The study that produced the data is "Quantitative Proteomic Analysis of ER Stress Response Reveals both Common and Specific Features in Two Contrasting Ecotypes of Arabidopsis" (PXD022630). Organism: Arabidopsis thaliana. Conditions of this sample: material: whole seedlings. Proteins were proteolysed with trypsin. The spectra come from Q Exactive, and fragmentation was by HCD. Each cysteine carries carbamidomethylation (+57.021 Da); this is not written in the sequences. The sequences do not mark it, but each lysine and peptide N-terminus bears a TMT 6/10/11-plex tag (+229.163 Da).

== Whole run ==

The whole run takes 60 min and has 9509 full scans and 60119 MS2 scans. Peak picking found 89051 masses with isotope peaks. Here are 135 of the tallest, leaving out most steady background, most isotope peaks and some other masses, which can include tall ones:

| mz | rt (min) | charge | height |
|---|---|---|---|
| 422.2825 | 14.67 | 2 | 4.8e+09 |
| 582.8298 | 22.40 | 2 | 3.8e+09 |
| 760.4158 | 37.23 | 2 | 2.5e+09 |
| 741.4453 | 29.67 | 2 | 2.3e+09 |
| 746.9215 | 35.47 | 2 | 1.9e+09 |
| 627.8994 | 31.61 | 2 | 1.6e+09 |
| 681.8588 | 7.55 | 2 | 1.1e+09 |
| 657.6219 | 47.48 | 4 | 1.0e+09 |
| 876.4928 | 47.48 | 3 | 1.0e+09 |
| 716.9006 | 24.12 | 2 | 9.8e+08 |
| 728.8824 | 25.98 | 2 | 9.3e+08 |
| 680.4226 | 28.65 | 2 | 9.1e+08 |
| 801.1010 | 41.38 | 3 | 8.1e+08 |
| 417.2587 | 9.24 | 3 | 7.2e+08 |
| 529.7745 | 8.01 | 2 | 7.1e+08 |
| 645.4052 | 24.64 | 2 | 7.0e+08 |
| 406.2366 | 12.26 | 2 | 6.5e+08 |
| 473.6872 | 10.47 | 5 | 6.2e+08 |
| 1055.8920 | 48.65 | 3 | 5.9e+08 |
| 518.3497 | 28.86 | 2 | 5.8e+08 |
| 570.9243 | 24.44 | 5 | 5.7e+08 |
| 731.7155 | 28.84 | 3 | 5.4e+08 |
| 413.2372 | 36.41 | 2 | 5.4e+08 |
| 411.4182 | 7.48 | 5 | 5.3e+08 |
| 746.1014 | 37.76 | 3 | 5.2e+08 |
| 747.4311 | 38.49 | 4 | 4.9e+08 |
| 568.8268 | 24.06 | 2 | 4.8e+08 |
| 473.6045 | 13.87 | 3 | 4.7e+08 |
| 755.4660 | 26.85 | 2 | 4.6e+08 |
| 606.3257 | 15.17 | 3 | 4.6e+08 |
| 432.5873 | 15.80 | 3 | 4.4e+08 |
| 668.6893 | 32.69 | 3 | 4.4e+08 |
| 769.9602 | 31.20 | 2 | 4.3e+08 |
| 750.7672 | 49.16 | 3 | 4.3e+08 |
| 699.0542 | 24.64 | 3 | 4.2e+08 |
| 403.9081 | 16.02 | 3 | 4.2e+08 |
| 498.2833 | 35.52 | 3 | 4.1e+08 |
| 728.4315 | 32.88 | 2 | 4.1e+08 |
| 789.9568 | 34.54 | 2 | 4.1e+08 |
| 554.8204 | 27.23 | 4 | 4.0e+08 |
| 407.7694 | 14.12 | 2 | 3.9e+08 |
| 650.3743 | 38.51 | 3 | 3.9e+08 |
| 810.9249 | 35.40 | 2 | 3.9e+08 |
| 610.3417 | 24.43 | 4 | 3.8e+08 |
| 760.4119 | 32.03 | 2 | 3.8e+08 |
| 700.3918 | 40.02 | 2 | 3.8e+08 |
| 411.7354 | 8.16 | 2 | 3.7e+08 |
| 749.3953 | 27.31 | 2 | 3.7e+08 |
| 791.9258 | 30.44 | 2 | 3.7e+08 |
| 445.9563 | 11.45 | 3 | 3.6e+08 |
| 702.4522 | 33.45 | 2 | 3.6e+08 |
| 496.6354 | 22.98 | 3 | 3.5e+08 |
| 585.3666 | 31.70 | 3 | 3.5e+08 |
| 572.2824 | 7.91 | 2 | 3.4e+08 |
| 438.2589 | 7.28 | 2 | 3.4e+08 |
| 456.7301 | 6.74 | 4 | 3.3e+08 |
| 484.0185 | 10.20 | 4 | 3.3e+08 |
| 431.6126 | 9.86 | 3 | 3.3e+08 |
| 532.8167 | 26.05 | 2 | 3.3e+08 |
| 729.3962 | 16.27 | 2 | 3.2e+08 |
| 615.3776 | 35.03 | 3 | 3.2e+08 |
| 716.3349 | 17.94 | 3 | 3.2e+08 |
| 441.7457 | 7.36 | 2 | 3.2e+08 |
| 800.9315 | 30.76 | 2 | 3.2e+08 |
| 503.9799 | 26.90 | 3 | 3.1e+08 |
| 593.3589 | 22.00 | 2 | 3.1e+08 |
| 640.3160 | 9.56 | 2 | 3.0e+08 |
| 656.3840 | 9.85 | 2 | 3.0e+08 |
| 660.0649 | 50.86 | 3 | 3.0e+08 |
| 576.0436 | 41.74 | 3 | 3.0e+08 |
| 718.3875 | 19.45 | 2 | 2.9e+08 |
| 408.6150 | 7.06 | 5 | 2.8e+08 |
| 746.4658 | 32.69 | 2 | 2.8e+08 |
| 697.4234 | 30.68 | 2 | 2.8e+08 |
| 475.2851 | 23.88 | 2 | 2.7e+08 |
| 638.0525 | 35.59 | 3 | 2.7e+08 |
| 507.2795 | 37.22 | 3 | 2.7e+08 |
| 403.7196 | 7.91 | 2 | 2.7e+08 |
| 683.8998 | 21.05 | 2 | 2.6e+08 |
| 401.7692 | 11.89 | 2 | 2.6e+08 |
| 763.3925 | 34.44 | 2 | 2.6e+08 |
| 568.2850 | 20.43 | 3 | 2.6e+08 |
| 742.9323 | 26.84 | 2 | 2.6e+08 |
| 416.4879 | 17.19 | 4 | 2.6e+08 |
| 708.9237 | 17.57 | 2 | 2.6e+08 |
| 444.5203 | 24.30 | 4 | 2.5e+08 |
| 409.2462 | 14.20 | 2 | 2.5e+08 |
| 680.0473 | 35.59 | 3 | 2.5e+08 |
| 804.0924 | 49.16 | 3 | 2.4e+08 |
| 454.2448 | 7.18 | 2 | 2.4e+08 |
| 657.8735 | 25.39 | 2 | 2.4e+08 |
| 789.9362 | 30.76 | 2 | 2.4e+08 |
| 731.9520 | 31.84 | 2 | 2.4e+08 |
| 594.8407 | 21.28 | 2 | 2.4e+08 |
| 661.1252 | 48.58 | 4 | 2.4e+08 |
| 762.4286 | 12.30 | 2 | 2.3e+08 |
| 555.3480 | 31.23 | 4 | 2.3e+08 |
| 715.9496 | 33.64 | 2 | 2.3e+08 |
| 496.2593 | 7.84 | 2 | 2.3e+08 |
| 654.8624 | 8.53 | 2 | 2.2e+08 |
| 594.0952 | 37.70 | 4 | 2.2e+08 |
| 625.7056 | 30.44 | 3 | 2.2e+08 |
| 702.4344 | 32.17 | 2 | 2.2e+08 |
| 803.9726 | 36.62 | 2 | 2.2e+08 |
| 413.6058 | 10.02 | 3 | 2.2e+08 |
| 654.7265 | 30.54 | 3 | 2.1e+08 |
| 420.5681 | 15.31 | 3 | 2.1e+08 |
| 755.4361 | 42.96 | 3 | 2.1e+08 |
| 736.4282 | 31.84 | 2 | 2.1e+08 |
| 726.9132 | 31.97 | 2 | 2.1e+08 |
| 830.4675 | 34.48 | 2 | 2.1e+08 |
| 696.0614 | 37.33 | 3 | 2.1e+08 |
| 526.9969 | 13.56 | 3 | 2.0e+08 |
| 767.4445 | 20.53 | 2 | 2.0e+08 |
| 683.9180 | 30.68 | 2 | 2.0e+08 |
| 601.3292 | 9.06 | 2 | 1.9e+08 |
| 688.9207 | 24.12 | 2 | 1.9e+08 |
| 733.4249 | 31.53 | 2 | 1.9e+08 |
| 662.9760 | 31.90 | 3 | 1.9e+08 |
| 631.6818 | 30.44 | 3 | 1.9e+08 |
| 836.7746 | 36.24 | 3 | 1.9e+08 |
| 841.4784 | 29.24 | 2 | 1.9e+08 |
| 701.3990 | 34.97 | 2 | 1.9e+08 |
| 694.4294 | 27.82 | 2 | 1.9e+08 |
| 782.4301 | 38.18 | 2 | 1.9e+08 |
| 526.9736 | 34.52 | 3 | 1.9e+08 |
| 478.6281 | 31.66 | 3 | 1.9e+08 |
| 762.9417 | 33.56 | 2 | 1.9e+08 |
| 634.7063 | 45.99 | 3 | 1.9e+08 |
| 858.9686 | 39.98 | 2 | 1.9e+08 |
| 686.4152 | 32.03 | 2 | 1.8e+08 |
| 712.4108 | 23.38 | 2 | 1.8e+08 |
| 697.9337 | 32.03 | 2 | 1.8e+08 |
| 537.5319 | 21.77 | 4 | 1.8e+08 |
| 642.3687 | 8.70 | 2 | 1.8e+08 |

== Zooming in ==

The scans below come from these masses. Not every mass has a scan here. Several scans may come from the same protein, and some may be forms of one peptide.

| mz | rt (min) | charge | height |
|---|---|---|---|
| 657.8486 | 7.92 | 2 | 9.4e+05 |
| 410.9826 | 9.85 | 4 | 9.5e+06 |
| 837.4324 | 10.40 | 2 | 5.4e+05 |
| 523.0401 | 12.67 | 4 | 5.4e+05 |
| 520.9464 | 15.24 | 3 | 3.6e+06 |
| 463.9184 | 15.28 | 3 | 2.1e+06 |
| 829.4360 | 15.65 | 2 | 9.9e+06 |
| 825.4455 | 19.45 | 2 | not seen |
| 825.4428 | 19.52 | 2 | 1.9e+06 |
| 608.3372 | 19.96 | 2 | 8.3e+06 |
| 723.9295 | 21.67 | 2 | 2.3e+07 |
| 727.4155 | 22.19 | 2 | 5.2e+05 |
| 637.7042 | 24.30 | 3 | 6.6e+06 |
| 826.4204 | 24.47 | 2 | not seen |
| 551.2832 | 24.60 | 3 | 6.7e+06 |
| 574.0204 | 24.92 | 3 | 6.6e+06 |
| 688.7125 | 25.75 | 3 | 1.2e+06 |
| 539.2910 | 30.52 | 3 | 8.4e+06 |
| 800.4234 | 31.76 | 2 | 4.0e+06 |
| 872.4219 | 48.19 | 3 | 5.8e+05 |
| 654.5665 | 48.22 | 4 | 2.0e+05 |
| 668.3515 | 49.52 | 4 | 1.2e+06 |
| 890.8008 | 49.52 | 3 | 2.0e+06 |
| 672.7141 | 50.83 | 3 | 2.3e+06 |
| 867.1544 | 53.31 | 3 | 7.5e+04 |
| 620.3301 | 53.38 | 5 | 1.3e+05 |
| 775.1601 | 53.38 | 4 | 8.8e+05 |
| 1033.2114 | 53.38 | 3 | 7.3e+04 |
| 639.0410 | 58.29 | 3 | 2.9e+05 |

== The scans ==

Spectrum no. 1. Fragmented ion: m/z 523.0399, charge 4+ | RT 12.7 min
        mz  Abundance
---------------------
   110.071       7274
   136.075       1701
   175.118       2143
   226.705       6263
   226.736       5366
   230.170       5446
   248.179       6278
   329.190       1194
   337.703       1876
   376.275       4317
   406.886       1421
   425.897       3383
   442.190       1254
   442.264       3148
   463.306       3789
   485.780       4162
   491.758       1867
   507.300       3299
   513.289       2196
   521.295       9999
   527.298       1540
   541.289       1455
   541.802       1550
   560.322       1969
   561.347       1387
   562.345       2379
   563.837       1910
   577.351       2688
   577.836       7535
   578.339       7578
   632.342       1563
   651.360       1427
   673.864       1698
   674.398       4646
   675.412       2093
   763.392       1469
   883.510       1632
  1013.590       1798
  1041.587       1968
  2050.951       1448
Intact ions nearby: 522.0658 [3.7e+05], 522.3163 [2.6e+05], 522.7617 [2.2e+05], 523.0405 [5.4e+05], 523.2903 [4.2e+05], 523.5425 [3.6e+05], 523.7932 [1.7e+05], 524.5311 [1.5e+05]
Matches:
#1 RPITADSALM(ox)NPNSK | 99%
Annotation:
  376.275 y1
  463.306 y2
  577.351 y3
  674.398 y4
  337.703 y4^2+
  883.510 b6
  442.264 b6^2+
  485.780 b7^2+
  1041.587 b8
  521.295 b8^2+
  577.836 b9^2+
  651.360 b10^2+
  329.190 y4-NH3^2+
  1013.590 a8
  230.170 intact tag
  578.339 b9^2+ iso1
  675.412 y4 iso1

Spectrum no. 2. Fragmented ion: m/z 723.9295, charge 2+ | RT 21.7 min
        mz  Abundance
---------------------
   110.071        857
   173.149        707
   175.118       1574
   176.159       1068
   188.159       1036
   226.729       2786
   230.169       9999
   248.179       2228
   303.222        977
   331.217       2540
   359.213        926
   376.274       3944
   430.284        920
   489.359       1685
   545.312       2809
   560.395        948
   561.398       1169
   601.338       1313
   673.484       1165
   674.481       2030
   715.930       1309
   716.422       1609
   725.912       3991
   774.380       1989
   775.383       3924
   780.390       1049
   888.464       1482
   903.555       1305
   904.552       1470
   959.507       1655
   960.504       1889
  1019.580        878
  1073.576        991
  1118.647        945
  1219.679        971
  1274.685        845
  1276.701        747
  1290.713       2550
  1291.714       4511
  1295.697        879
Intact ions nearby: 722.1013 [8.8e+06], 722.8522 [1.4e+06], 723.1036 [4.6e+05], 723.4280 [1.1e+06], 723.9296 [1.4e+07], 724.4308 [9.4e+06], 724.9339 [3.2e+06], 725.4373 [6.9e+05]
Matches:
#1 TVDNDLALK | 99%
Annotation:
  376.274 y1
  489.359 y2
  560.395 y3
  673.484 y4
  331.217 b1
  430.284 b2
  545.312 b3
  774.380 b5
  303.222 a1
  230.169 intact tag

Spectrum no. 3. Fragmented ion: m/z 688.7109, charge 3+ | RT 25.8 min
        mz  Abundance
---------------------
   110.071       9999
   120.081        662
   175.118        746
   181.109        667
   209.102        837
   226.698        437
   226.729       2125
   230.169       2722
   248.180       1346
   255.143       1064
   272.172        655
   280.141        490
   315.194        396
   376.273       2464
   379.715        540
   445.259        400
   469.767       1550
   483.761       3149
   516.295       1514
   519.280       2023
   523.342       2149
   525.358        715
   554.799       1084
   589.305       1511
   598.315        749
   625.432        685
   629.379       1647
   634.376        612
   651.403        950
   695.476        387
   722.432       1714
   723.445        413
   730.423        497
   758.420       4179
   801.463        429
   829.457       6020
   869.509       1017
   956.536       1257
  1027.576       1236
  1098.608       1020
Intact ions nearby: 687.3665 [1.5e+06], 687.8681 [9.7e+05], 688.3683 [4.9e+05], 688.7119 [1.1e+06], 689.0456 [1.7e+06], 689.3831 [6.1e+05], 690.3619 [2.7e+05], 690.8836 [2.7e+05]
Matches:
#1 SQALEAHAASFAQFK | 99%
Annotation:
  376.273 y1
  523.342 y2
  651.403 y3
  722.432 y4
  869.509 y5
  956.536 y6
  1027.576 y7
  1098.608 y8
  445.259 b2
  516.295 b3
  629.379 b4
  758.420 b5
  829.457 b6
  483.761 b7^2+
  519.280 b8^2+
  554.799 b9^2+
  598.315 b10^2+
  634.376 y3-NH3
  469.767 y6-H2O^2+
  589.305 b10-H2O^2+
  730.423 a5
  801.463 a6
  181.109 internal AH-CO
  209.102 internal AH
  280.141 internal AHA
  110.071 immonium H
  120.081 immonium F
  230.169 intact tag
  723.445 y4 iso1

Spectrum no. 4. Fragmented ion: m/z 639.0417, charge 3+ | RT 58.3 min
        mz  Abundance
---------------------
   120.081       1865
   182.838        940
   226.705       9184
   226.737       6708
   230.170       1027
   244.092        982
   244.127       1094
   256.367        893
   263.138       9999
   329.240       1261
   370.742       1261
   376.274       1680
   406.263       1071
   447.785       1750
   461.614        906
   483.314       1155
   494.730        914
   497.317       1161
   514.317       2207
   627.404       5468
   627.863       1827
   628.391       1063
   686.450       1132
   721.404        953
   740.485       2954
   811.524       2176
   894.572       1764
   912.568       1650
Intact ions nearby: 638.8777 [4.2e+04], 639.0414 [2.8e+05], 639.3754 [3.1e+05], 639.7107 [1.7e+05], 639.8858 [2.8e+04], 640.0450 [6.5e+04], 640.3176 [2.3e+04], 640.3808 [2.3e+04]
Matches:
#1 GQVLLATVNEATIIPF | 90%
Annotation:
  263.138 y2
  514.317 b3
  627.404 b4
  740.485 b5
  811.524 b6
  912.568 b7
  244.092 internal NE
  120.081 immonium F
  230.170 intact tag

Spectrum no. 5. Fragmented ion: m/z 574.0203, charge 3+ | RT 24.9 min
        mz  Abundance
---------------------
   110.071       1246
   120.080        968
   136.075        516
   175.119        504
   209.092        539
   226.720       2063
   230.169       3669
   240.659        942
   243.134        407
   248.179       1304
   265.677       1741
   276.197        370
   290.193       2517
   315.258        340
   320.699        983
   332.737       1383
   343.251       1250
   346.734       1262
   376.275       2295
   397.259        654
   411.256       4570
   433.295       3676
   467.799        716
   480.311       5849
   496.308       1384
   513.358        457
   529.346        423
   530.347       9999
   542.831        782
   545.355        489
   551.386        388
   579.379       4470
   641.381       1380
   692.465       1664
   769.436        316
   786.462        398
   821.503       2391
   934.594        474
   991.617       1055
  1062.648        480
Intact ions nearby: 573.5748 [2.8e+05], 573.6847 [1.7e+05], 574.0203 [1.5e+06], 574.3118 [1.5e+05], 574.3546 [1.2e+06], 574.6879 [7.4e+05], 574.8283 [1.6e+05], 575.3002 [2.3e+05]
Matches:
#1 LHVIELGAQPGK | 99%
Annotation:
  376.275 y1
  433.295 y2
  530.347 y3
  265.677 y3^2+
  786.462 y6
  343.251 b1
  480.311 b2
  240.659 b2^2+
  579.379 b3
  290.193 b3^2+
  692.465 b4
  346.734 b4^2+
  821.503 b5
  411.256 b5^2+
  934.594 b6
  467.799 b6^2+
  991.617 b7
  496.308 b7^2+
  1062.648 b8
  641.381 y4-NH3
  769.436 y6-NH3
  315.258 a1
  551.386 a3
  243.134 internal IE
  110.071 immonium H
  230.169 intact tag

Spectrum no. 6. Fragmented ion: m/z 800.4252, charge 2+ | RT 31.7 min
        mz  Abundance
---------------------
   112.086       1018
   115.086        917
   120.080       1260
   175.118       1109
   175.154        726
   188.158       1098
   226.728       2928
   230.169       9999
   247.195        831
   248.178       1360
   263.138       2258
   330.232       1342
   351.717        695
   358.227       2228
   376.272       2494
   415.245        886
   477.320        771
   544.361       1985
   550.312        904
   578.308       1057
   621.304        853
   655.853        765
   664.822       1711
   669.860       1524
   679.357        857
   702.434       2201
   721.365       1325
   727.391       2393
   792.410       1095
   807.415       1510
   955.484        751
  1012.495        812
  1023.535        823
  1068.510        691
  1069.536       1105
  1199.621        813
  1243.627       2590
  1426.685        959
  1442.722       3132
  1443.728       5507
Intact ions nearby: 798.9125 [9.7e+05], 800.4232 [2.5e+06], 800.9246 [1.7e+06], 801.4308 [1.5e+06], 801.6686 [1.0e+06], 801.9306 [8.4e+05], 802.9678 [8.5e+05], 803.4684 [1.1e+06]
Matches:
#1 QGYTQFGGLRPF | 99%
Annotation:
  263.138 y2
  358.227 b1
  415.245 b2
  578.308 b3
  679.357 b4
  807.415 b5
  330.232 a1
  550.312 a3
  112.086 immonium R-NH3
  120.080 immonium F
  230.169 intact tag

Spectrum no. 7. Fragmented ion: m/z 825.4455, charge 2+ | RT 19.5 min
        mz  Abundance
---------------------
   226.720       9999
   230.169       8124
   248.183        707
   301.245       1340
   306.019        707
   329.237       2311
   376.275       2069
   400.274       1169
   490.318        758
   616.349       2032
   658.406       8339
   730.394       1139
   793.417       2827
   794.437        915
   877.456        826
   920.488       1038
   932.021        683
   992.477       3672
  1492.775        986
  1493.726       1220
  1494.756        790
Matches:
#1 VATDNFDPANK | 99%
Annotation:
  376.275 y1
  490.318 y2
  658.406 y4
  920.488 y6
  329.237 b1
  400.274 b2
  616.349 b4
  730.394 b5
  877.456 b6
  992.477 b7
  301.245 a1
  230.169 intact tag

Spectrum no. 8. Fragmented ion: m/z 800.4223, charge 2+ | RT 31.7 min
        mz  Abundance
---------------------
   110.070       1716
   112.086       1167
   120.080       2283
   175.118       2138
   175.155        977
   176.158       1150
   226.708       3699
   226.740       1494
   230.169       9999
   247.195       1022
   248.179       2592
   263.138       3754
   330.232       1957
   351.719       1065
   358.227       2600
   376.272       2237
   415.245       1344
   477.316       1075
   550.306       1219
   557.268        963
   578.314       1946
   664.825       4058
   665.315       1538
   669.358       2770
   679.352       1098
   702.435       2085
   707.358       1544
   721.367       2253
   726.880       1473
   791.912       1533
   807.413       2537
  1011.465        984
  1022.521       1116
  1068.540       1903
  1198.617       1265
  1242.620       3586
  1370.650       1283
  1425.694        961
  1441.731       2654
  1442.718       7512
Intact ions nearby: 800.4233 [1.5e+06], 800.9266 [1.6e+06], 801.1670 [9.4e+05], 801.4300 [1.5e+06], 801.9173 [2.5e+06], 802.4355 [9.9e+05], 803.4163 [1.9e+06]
The same precursor as scan 6 and at about the same time. Recurring here: that scan's b1, b2, b3, b4, b5 and y2.
Matches:
#1 QGYTQFGGLRPF | 99%
Annotation:
  263.138 y2
  1022.521 y9
  1242.620 y11
  358.227 b1
  415.245 b2
  578.314 b3
  679.352 b4
  807.413 b5
  1068.540 b8
  669.358 b10^2+
  330.232 a1
  550.306 a3
  791.912 p-NH3^2+
  112.086 immonium R-NH3
  120.080 immonium F
  230.169 intact tag

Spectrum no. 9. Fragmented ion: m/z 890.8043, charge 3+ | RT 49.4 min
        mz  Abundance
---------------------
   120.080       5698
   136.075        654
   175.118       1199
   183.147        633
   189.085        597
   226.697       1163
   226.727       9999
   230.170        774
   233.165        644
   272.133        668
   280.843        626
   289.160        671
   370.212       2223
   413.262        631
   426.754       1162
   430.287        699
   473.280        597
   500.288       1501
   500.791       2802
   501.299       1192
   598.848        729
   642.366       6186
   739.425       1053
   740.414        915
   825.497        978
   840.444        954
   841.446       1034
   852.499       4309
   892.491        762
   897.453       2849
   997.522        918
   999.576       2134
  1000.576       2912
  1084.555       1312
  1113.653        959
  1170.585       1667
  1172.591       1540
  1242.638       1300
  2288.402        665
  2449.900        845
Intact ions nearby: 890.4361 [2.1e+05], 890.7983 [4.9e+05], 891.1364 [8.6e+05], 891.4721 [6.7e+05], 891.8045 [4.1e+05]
Matches:
#1 ISPDPIFLTSEASSVGGFYAINR | 99%
Annotation:
  175.118 y1
  289.160 y2
  473.280 y4
  840.444 y7
  897.453 y8
  1170.585 y11
  430.287 b2
  642.366 b4
  739.425 b5
  852.499 b6
  999.576 b7
  272.133 y2-NH3
  189.085 internal TS
  120.080 immonium F
  136.075 immonium Y
  230.170 intact tag
  841.446 y7 iso1

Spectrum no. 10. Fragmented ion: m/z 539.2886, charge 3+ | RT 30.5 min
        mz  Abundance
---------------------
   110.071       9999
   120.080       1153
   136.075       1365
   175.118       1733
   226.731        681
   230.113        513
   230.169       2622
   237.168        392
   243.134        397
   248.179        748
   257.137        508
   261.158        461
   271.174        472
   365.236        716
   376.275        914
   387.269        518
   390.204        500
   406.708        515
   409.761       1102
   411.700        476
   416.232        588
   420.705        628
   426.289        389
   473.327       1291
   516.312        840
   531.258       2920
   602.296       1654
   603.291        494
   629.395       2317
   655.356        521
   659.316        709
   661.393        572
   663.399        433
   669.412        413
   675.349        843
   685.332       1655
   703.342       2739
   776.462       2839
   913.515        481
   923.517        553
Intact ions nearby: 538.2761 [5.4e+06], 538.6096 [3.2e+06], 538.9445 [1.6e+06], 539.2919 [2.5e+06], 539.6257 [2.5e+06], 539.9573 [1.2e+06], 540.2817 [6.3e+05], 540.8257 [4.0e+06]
Matches:
#1 ADDATHFLEVIR | 99%
Annotation:
  175.118 y1
  387.269 y3
  516.312 y4
  629.395 y5
  776.462 y6
  913.515 y7
  416.232 b2
  531.258 b3
  602.296 b4
  703.342 b5
  420.705 b6^2+
  271.174 y2-NH3
  685.332 b5-H2O
  411.700 b6-H2O^2+
  675.349 a5
  243.134 internal LE
  261.158 internal FL
  390.204 internal FLE
  110.071 immonium H
  120.080 immonium F
  230.169 intact tag
  603.291 b4 iso1

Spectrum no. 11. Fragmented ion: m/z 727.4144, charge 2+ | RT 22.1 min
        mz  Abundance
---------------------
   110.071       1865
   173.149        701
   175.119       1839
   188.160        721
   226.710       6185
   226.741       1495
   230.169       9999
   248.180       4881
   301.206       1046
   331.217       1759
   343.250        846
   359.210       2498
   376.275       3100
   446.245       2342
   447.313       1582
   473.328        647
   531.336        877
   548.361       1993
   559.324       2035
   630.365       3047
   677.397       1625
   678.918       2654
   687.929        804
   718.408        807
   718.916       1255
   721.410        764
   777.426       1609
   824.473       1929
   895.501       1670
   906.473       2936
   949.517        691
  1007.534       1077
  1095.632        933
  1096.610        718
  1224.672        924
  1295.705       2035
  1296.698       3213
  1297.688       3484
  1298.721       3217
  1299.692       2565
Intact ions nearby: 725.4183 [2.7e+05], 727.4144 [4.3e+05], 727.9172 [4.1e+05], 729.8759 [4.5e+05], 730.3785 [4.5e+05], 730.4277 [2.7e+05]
Matches:
#1 ESLAFETAK | 99%
Annotation:
  376.275 y1
  447.313 y2
  548.361 y3
  677.397 y4
  824.473 y5
  895.501 y6
  1095.632 y8
  359.210 b1
  446.245 b2
  559.324 b3
  630.365 b4
  777.426 b5
  906.473 b6
  1007.534 b7
  331.217 a1
  531.336 a3
  718.408 p-H2O^2+
  718.916 p-NH3^2+
  230.169 intact tag

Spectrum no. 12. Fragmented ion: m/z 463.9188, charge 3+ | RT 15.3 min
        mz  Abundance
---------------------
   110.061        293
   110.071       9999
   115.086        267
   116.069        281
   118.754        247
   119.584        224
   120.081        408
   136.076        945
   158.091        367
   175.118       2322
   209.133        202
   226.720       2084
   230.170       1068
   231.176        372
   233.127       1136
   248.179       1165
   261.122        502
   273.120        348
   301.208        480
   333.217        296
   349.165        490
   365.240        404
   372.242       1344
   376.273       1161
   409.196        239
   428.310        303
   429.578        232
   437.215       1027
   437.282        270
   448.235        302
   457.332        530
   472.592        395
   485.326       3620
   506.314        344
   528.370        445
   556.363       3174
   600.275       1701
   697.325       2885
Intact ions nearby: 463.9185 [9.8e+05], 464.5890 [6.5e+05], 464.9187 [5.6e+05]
Matches:
#1 AALAHPYFDR | 99%
Annotation:
  175.118 y1
  437.215 y3
  600.275 y4
  697.325 y5
  349.165 y5^2+
  301.208 b1
  372.242 b2
  485.326 b3
  556.363 b4
  158.091 y1-NH3
  273.120 y2-NH3
  457.332 a3
  528.370 a4
  233.127 internal PY-CO
  261.122 internal PY
  110.071 immonium H
  120.081 immonium F
  136.076 immonium Y
  230.170 intact tag
  231.176 intact tag iso1

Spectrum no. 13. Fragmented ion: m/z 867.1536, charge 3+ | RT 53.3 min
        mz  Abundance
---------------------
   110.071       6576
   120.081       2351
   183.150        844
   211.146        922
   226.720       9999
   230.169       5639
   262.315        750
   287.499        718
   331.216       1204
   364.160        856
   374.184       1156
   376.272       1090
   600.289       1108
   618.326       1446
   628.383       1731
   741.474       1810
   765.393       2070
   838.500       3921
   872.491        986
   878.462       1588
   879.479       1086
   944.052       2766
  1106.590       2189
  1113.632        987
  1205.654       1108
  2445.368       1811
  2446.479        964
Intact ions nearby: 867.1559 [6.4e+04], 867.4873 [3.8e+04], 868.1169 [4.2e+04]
Matches:
#1 EATSFLLDVLKPNLPEHAF | 99%
Annotation:
  374.184 y3
  618.326 b4
  765.393 b5
  878.462 b6
  1106.590 b8
  1205.654 b9
  838.500 b11^2+
  944.052 b13^2+
  1113.632 b16^2+
  331.216 a1
  183.150 internal LP-CO
  211.146 internal LP
  364.160 internal PEH
  110.071 immonium H
  120.081 immonium F
  230.169 intact tag
  879.479 b6 iso1

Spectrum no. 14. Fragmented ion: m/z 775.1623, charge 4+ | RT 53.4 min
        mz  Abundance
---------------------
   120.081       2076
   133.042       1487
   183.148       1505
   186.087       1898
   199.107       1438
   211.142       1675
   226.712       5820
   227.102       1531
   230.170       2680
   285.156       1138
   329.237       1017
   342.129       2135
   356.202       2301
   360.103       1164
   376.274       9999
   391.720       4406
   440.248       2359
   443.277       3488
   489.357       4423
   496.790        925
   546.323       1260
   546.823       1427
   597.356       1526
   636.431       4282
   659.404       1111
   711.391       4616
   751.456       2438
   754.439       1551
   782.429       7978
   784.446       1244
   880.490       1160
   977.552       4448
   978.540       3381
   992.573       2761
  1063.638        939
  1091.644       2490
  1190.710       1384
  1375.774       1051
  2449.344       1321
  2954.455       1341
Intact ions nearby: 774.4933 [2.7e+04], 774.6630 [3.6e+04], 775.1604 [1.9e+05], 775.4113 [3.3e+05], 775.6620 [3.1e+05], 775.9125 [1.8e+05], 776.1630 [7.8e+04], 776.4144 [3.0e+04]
Matches:
#1 VNPGNAPLVVGQLLDDECPEDFIK | 99%
Annotation:
  376.274 y1
  489.357 y2
  636.431 y3
  751.456 y4
  880.490 y5
  977.552 y6
  329.237 b1
  443.277 b2
  597.356 b4
  711.391 b5
  782.429 b6
  992.573 b8
  1091.644 b9
  1190.710 b10
  1375.774 b12
  754.439 a6
  1063.638 a9
  183.148 internal PL-CO
  186.087 internal NA
  199.107 internal PE-CO
  211.142 internal PL
  227.102 internal PE
  285.156 internal VGQ
  342.129 internal PED
  360.103 internal DDE
  120.081 immonium F
  133.042 immonium C(cam)
  230.170 intact tag
  978.540 y6 iso1

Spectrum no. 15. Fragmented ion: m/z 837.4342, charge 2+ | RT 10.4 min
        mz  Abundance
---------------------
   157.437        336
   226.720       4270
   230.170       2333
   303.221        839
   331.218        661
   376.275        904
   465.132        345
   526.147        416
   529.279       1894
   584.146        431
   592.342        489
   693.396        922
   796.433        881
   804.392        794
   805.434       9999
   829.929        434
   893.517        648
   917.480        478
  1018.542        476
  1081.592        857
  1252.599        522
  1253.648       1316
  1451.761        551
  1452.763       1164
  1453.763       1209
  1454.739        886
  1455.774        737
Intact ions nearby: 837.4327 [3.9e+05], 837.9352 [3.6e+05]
Matches:
#1 TM(ox)DSTSLTSEK | 99%
Annotation:
  376.275 y1
  592.342 y3
  693.396 y4
  893.517 y6
  1081.592 y8
  331.218 b1
  529.279 b3-CH4SO
  804.392 b6-CH4SO
  917.480 b7-CH4SO
  303.221 a1
  805.434 p-CH4SO^2+
  230.170 intact tag

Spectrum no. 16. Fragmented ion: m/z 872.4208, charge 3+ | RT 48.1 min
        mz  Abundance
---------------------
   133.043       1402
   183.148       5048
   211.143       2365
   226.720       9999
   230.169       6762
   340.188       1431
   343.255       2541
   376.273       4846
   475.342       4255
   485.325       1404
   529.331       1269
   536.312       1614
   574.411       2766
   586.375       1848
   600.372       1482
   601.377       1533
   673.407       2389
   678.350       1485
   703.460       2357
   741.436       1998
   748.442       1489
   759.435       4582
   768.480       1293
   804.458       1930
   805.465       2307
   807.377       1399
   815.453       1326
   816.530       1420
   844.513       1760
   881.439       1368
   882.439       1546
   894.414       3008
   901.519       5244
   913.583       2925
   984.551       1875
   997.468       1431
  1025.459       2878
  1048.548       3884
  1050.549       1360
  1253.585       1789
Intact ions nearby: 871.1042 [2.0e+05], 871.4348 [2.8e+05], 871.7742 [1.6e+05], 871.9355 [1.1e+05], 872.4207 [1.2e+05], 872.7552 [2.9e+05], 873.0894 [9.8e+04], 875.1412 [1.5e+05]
Matches:
#1 WFDESMLDCCEPLEVVK | 99%
Annotation:
  376.273 y1
  475.342 y2
  574.411 y3
  703.460 y4
  816.530 y5
  913.583 y6
  678.350 b3
  807.377 b4
  894.414 b5
  1025.459 b6
  1253.585 b8
  997.468 a6
  340.188 internal EPL
  133.043 immonium C(cam)
  230.169 intact tag
Likely interfering peptide: IWAFGPETTGPNMVVDMCK [z=3] - b2 529.331, y2 536.312, b3 600.372, b5 804.458, y5 881.439, b6 901.519

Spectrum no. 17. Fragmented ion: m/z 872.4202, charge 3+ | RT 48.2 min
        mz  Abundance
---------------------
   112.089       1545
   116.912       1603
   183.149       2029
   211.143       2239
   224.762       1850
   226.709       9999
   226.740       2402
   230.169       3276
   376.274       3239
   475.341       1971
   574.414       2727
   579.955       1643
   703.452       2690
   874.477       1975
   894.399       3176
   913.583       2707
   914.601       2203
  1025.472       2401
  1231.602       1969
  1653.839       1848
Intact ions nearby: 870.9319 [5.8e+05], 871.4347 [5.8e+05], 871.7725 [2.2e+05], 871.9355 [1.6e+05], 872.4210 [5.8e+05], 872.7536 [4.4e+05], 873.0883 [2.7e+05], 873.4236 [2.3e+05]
Same precursor as scan 16 and at about the same time. Shared peaks include scan 16's b5, b6, y1, y2, y3, y4 and y6.
Matches:
#1 WFDESMLDCCEPLEVVK | 90%
Annotation:
  376.274 y1
  475.341 y2
  574.414 y3
  703.452 y4
  913.583 y6
  894.399 b5
  1025.472 b6
  230.169 intact tag
  914.601 y6 iso1

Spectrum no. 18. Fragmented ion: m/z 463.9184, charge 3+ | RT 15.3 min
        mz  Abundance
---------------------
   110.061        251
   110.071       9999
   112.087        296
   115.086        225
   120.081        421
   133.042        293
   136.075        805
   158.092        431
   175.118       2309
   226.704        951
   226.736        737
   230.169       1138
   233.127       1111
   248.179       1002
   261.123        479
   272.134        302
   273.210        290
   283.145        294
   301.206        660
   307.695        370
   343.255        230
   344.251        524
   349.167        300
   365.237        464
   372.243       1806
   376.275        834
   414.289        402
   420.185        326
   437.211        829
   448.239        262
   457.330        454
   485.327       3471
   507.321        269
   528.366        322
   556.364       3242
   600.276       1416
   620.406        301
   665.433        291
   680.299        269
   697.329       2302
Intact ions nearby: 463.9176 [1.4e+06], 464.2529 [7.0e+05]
Same precursor as scan 12 and at about the same time. Shared peaks include that scan's b2, b3, b4, y1, y3, y4, y5 and y5^2+.
Matches:
#1 AALAHPYFDR | 99%
Annotation:
  175.118 y1
  437.211 y3
  600.276 y4
  697.329 y5
  349.167 y5^2+
  301.206 b1
  372.243 b2
  485.327 b3
  556.364 b4
  158.092 y1-NH3
  272.134 y2-H2O
  420.185 y3-NH3
  680.299 y5-NH3
  273.210 a1
  344.251 a2
  457.330 a3
  528.366 a4
  233.127 internal PY-CO
  261.123 internal PY
  110.071 immonium H
  112.087 immonium R-NH3
  120.081 immonium F
  136.075 immonium Y
  230.169 intact tag

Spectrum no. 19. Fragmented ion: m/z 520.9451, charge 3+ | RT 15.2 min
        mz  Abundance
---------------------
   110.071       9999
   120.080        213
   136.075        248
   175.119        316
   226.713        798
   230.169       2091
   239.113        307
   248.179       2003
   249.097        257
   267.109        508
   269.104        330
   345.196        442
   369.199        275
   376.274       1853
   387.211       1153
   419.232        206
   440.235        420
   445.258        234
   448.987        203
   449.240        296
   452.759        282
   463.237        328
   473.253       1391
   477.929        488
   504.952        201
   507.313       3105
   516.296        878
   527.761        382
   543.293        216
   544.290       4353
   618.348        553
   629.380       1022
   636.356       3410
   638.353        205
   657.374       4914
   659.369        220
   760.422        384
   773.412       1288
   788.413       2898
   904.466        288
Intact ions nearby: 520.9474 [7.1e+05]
Matches:
#1 DQALMHEMK | 99%
Annotation:
  376.274 y1
  507.313 y2
  636.356 y3
  773.412 y4
  387.211 y4^2+
  345.196 b1
  473.253 b2
  544.290 b3
  657.374 b4
  788.413 b5
  463.237 b6^2+
  527.761 b7^2+
  618.348 y3-H2O
  445.258 a2
  516.296 a3
  629.380 a4
  760.422 a5
  239.113 internal HE-CO
  249.097 internal HE-H2O
  267.109 internal HE
  269.104 internal MH
  110.071 immonium H
  230.169 intact tag

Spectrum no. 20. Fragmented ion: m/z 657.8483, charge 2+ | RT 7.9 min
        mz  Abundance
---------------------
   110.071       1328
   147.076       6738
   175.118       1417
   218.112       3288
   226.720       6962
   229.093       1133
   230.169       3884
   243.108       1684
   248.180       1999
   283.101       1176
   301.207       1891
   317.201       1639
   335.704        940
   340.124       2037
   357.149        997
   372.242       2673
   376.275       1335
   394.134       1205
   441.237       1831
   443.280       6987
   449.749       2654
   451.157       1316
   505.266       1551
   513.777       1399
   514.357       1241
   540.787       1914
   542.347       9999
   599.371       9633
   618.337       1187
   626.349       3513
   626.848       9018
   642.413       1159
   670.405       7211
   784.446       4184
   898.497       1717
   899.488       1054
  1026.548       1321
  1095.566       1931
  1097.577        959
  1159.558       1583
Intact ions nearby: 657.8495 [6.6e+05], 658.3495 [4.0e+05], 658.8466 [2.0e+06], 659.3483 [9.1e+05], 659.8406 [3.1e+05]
Matches:
#1 AAAVGANNQAAQ | 99%
Annotation:
  147.076 y1
  218.112 y2
  301.207 b1
  372.242 b2
  443.280 b3
  542.347 b4
  599.371 b5
  670.405 b6
  784.446 b7
  898.497 b8
  1026.548 b9
  1097.577 b10
  514.357 a4
  642.413 a6
  229.093 internal NN
  243.108 internal NQ
  357.149 internal NNQ
  230.169 intact tag
  899.488 b8 iso1

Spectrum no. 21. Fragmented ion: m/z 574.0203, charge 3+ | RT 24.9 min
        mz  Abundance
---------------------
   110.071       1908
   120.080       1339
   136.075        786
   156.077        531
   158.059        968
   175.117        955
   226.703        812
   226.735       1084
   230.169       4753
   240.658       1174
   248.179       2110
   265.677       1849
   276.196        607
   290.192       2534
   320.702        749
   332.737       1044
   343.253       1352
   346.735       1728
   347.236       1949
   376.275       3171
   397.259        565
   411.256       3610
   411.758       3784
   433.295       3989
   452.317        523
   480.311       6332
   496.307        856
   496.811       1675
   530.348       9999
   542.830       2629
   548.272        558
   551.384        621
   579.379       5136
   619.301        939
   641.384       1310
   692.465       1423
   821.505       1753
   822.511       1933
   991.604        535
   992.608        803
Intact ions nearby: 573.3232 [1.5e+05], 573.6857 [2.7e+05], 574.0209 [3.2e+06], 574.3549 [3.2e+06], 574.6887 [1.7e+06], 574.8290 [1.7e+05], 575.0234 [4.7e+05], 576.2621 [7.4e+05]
The same precursor as scan 5 and at about the same time. Recurring here: that scan's b5, b5^2+, b7, b7^2+, y1, y2, y3 and y3^2+.
Matches:
#1 LHVIELGAQPGK | 99%
Annotation:
  376.275 y1
  433.295 y2
  530.348 y3
  265.677 y3^2+
  343.253 b1
  480.311 b2
  240.658 b2^2+
  579.379 b3
  290.192 b3^2+
  692.465 b4
  346.735 b4^2+
  821.505 b5
  411.256 b5^2+
  991.604 b7
  496.307 b7^2+
  641.384 y4-NH3
  452.317 a2
  551.384 a3
  110.071 immonium H
  230.169 intact tag
  411.758 b5^2+ iso1

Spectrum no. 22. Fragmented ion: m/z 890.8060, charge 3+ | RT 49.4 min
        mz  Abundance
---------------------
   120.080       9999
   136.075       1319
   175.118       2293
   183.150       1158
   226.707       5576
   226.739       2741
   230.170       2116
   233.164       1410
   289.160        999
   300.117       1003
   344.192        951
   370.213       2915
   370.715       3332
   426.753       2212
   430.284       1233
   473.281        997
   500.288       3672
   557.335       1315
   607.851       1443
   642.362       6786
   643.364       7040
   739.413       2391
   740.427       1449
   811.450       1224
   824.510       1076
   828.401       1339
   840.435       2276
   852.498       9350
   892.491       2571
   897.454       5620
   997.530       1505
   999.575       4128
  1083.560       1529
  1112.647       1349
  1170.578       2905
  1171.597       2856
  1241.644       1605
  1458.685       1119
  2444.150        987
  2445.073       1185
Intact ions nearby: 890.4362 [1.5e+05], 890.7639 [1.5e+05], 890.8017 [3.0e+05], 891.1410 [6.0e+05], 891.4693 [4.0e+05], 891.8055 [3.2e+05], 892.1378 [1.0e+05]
The same precursor as scan 9 and at about the same time. The peaks in common include scan 9's b6, b7, y1, y2, y4, y7, y8 and y11.
Matches:
#1 ISPDPIFLTSEASSVGGFYAINR | 90%
Annotation:
  175.118 y1
  289.160 y2
  473.281 y4
  840.435 y7
  897.454 y8
  1083.560 y10
  1170.578 y11
  430.284 b2
  642.362 b4
  739.413 b5
  852.498 b6
  999.575 b7
  1112.647 b8
  824.510 a6
  300.117 internal SPD
  120.080 immonium F
  136.075 immonium Y
  230.170 intact tag
  740.427 b5 iso1
  1171.597 y11 iso1

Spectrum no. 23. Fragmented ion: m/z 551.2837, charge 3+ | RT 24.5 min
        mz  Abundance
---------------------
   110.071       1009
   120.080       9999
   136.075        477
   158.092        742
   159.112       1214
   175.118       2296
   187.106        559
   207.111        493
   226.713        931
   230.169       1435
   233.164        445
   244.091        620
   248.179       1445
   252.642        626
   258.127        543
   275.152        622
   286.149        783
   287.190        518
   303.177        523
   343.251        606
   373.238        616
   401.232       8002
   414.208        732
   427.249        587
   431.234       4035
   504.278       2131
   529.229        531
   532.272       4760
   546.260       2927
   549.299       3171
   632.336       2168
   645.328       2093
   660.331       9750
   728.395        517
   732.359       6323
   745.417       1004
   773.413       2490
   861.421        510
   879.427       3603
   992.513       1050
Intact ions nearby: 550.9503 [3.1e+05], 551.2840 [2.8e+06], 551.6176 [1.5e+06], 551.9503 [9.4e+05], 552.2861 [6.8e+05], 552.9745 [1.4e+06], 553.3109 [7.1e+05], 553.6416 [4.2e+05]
Matches:
#1 GNMQLFSVDQQR | 99%
Annotation:
  175.118 y1
  303.177 y2
  431.234 y3
  546.260 y4
  645.328 y5
  732.359 y6
  879.427 y7
  992.513 y8
  287.190 b1
  401.232 b2
  532.272 b3
  660.331 b4
  773.413 b5
  158.092 y1-NH3
  286.149 y2-NH3
  414.208 y3-NH3
  529.229 y4-NH3
  861.421 y7-H2O
  373.238 a2
  504.278 a3
  632.336 a4
  745.417 a5
  159.112 internal SV-CO
  187.106 internal SV
  244.091 internal DQ
  120.080 immonium F
  230.169 intact tag

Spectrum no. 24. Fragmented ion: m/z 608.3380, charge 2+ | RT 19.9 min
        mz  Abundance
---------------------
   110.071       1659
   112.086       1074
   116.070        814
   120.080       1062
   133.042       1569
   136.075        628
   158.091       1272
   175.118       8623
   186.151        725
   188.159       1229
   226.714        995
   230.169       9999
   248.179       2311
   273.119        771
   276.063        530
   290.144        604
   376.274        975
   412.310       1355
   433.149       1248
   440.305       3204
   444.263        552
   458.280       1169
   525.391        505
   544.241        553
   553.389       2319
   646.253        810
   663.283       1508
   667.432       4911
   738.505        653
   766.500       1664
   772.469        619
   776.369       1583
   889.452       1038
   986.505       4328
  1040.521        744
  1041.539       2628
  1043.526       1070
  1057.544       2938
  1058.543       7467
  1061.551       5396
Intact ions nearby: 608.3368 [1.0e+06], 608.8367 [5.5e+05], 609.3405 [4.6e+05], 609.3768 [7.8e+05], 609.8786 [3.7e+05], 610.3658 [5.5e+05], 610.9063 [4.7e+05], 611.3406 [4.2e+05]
Matches:
#1 PLINVCDR | 99%
Annotation:
  175.118 y1
  290.144 y2
  663.283 y5
  776.369 y6
  889.452 y7
  440.305 b2
  553.389 b3
  667.432 b4
  766.500 b5
  158.091 y1-NH3
  273.119 y2-NH3
  433.149 y3-NH3
  646.253 y5-NH3
  412.310 a2
  525.391 a3
  738.505 a5
  276.063 internal CD
  112.086 immonium R-NH3
  133.042 immonium C(cam)
  230.169 intact tag

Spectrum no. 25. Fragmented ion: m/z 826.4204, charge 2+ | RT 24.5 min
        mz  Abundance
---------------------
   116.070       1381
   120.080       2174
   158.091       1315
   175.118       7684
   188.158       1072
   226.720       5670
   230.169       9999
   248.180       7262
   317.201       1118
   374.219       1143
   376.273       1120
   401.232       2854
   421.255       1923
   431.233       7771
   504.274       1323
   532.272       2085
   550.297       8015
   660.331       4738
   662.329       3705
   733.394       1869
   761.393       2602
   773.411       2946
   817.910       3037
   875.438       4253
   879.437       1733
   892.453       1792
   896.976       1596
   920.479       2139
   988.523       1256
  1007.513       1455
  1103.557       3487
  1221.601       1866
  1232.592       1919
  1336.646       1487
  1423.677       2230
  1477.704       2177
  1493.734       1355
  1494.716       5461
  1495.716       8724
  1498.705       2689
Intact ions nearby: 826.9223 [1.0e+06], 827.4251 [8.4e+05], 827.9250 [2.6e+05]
The same neutral mass as scan 23, in a different charge state and at about the same time. Recurring here: that scan's b2, b3, b4, b5, y1, y3 and y7.
Matches:
#1 GNMQLFSVDQQR | 99%
Annotation:
  175.118 y1
  431.233 y3
  879.437 y7
  401.232 b2
  532.272 b3
  660.331 b4
  773.411 b5
  920.479 b6
  1007.513 b7
  1221.601 b9
  1477.704 b11
  158.091 y1-NH3
  504.274 a3
  817.910 p-NH3^2+
  120.080 immonium F
  230.169 intact tag

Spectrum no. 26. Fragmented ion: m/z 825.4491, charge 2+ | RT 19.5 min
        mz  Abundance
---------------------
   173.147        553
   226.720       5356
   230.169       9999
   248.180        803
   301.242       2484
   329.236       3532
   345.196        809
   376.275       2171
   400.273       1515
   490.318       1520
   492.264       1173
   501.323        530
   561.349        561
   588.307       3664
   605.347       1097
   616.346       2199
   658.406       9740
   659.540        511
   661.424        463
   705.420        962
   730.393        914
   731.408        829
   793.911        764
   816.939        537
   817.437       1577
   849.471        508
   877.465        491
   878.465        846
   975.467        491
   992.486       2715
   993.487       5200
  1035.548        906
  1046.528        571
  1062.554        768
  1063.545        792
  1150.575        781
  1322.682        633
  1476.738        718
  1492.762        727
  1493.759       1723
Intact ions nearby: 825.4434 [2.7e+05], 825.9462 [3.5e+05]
The same precursor as scan 7 and at about the same time. Recurring here: that scan's b2, b4, b5, b6, b7, y1, y2 and y4.
Matches:
#1 VATDNFDPANK | 99%
Annotation:
  376.275 y1
  490.318 y2
  561.349 y3
  658.406 y4
  329.236 b1
  400.273 b2
  501.323 b3
  616.346 b4
  730.393 b5
  877.465 b6
  992.486 b7
  975.467 b7-NH3
  301.242 a1
  849.471 a6
  816.939 p-NH3^2+
  230.169 intact tag
  731.408 b5 iso1

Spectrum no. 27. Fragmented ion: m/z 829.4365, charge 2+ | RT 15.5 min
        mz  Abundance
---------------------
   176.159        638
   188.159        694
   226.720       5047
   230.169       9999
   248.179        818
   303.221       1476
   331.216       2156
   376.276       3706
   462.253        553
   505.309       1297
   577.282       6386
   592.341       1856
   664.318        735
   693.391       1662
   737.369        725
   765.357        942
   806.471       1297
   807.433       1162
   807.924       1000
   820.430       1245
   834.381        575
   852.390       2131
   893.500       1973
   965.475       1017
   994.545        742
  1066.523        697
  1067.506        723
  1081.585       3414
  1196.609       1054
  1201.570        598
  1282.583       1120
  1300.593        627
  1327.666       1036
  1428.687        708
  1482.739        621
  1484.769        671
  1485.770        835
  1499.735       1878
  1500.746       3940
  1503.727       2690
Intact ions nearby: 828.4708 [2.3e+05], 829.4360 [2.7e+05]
Relative to scan 15, the neutral mass is about 16.00 Da lighter. Recurring here: scan 15's b1, y1, y3, y4, y6 and y8.
Matches:
#1 TMDSTSLTSEK | 99%
Annotation:
  376.276 y1
  505.309 y2
  592.341 y3
  693.391 y4
  806.471 y5
  893.500 y6
  994.545 y7
  1081.585 y8
  1196.609 y9
  1327.666 y10
  331.216 b1
  462.253 b2
  577.282 b3
  664.318 b4
  765.357 b5
  852.390 b6
  965.475 b7
  1066.523 b8
  1282.583 b10
  834.381 b6-H2O
  303.221 a1
  737.369 a5
  820.430 p-H2O^2+
  230.169 intact tag

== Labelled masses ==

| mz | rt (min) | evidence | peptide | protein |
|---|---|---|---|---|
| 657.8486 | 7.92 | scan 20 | AAAVGANNQAAQ | PAC1 (or a close relative) |
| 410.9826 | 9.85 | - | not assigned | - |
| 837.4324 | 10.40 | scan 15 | TM(ox)DSTSLTSEK | PAC1 |
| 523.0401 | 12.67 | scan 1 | RPITADSALM(ox)NPNSK | CHC2 |
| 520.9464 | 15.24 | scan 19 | DQALMHEMK | PCS1 |
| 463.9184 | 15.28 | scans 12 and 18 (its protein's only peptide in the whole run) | AALAHPYFDR | STN7 (rests on one peptide) |
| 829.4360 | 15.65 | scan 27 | TMDSTSLTSEK | PAC1 |
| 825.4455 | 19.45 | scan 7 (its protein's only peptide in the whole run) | VATDNFDPANK | LRR-RLK (rests on one peptide) |
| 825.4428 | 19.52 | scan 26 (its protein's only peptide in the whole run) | VATDNFDPANK | LRR-RLK (rests on one peptide) |
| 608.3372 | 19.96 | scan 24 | PLINVCDR | CHC2 (or a close relative) |
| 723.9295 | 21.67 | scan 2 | TVDNDLALK | CHC2 (or a close relative) |
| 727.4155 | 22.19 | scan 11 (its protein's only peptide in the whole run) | ESLAFETAK | MSH1 (rests on one peptide) |
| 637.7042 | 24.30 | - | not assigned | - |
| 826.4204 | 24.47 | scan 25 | GNMQLFSVDQQR | CHC2 (or a close relative) |
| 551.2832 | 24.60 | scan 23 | GNMQLFSVDQQR | CHC2 (or a close relative) |
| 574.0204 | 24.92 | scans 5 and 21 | LHVIELGAQPGK | CHC2 (or a close relative) |
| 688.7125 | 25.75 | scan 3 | SQALEAHAASFAQFK | CHC2 (or a close relative) |
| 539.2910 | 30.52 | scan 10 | ADDATHFLEVIR | CHC2 |
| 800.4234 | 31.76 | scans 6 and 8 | QGYTQFGGLRPF | PAC1 |
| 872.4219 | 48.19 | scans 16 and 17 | WFDESMLDCCEPLEVVK | PCS1 |
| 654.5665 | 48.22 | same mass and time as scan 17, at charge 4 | WFDESMLDCCEPLEVVK | PCS1 |
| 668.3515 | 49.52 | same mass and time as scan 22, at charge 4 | ISPDPIFLTSEASSVGGFYAINR | CHC2 (or a close relative) |
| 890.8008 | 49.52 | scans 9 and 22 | ISPDPIFLTSEASSVGGFYAINR | CHC2 (or a close relative) |
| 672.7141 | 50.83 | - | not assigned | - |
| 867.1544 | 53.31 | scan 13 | EATSFLLDVLKPNLPEHAF | CHC2 |
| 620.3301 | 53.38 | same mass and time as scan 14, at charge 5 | VNPGNAPLVVGQLLDDECPEDFIK | CHC2 (or a close relative) |
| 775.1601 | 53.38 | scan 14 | VNPGNAPLVVGQLLDDECPEDFIK | CHC2 (or a close relative) |
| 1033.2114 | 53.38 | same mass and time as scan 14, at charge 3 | VNPGNAPLVVGQLLDDECPEDFIK | CHC2 (or a close relative) |
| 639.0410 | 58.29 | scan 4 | GQVLLATVNEATIIPF | CHC2 (or a close relative) |

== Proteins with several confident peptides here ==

- Scans 1, 2, 3, 4, 5, 9, 10, 13, 14, 21, 22, 23, 24 and 25: 11 peptides of Clathrin heavy chain 2 (CHC2, Q0WLB5). These scans cover residues 64-78, 189-215, 242-253, 311-333, 335-350, 482-490, 575-593, 787-794, 821-844 and 1145-1156 of its 1703 residues. 8 of the peptides could also come from a close relative.
- Scans 6, 8, 15, 20 and 27: 3 peptides of Proteasome subunit alpha type-4-A (PAC1, O81148). These scans cover residues 119-130, 161-172 and 199-209 of its 250 residues. 1 of the peptides could also come from a close relative.
- Scans 16, 17 and 19: 2 peptides of Glutathione gamma-glutamylcysteinyltransferase 1 (PCS1, Q9S7Z3). These scans cover residues 82-98 and 434-442 of its 485 residues.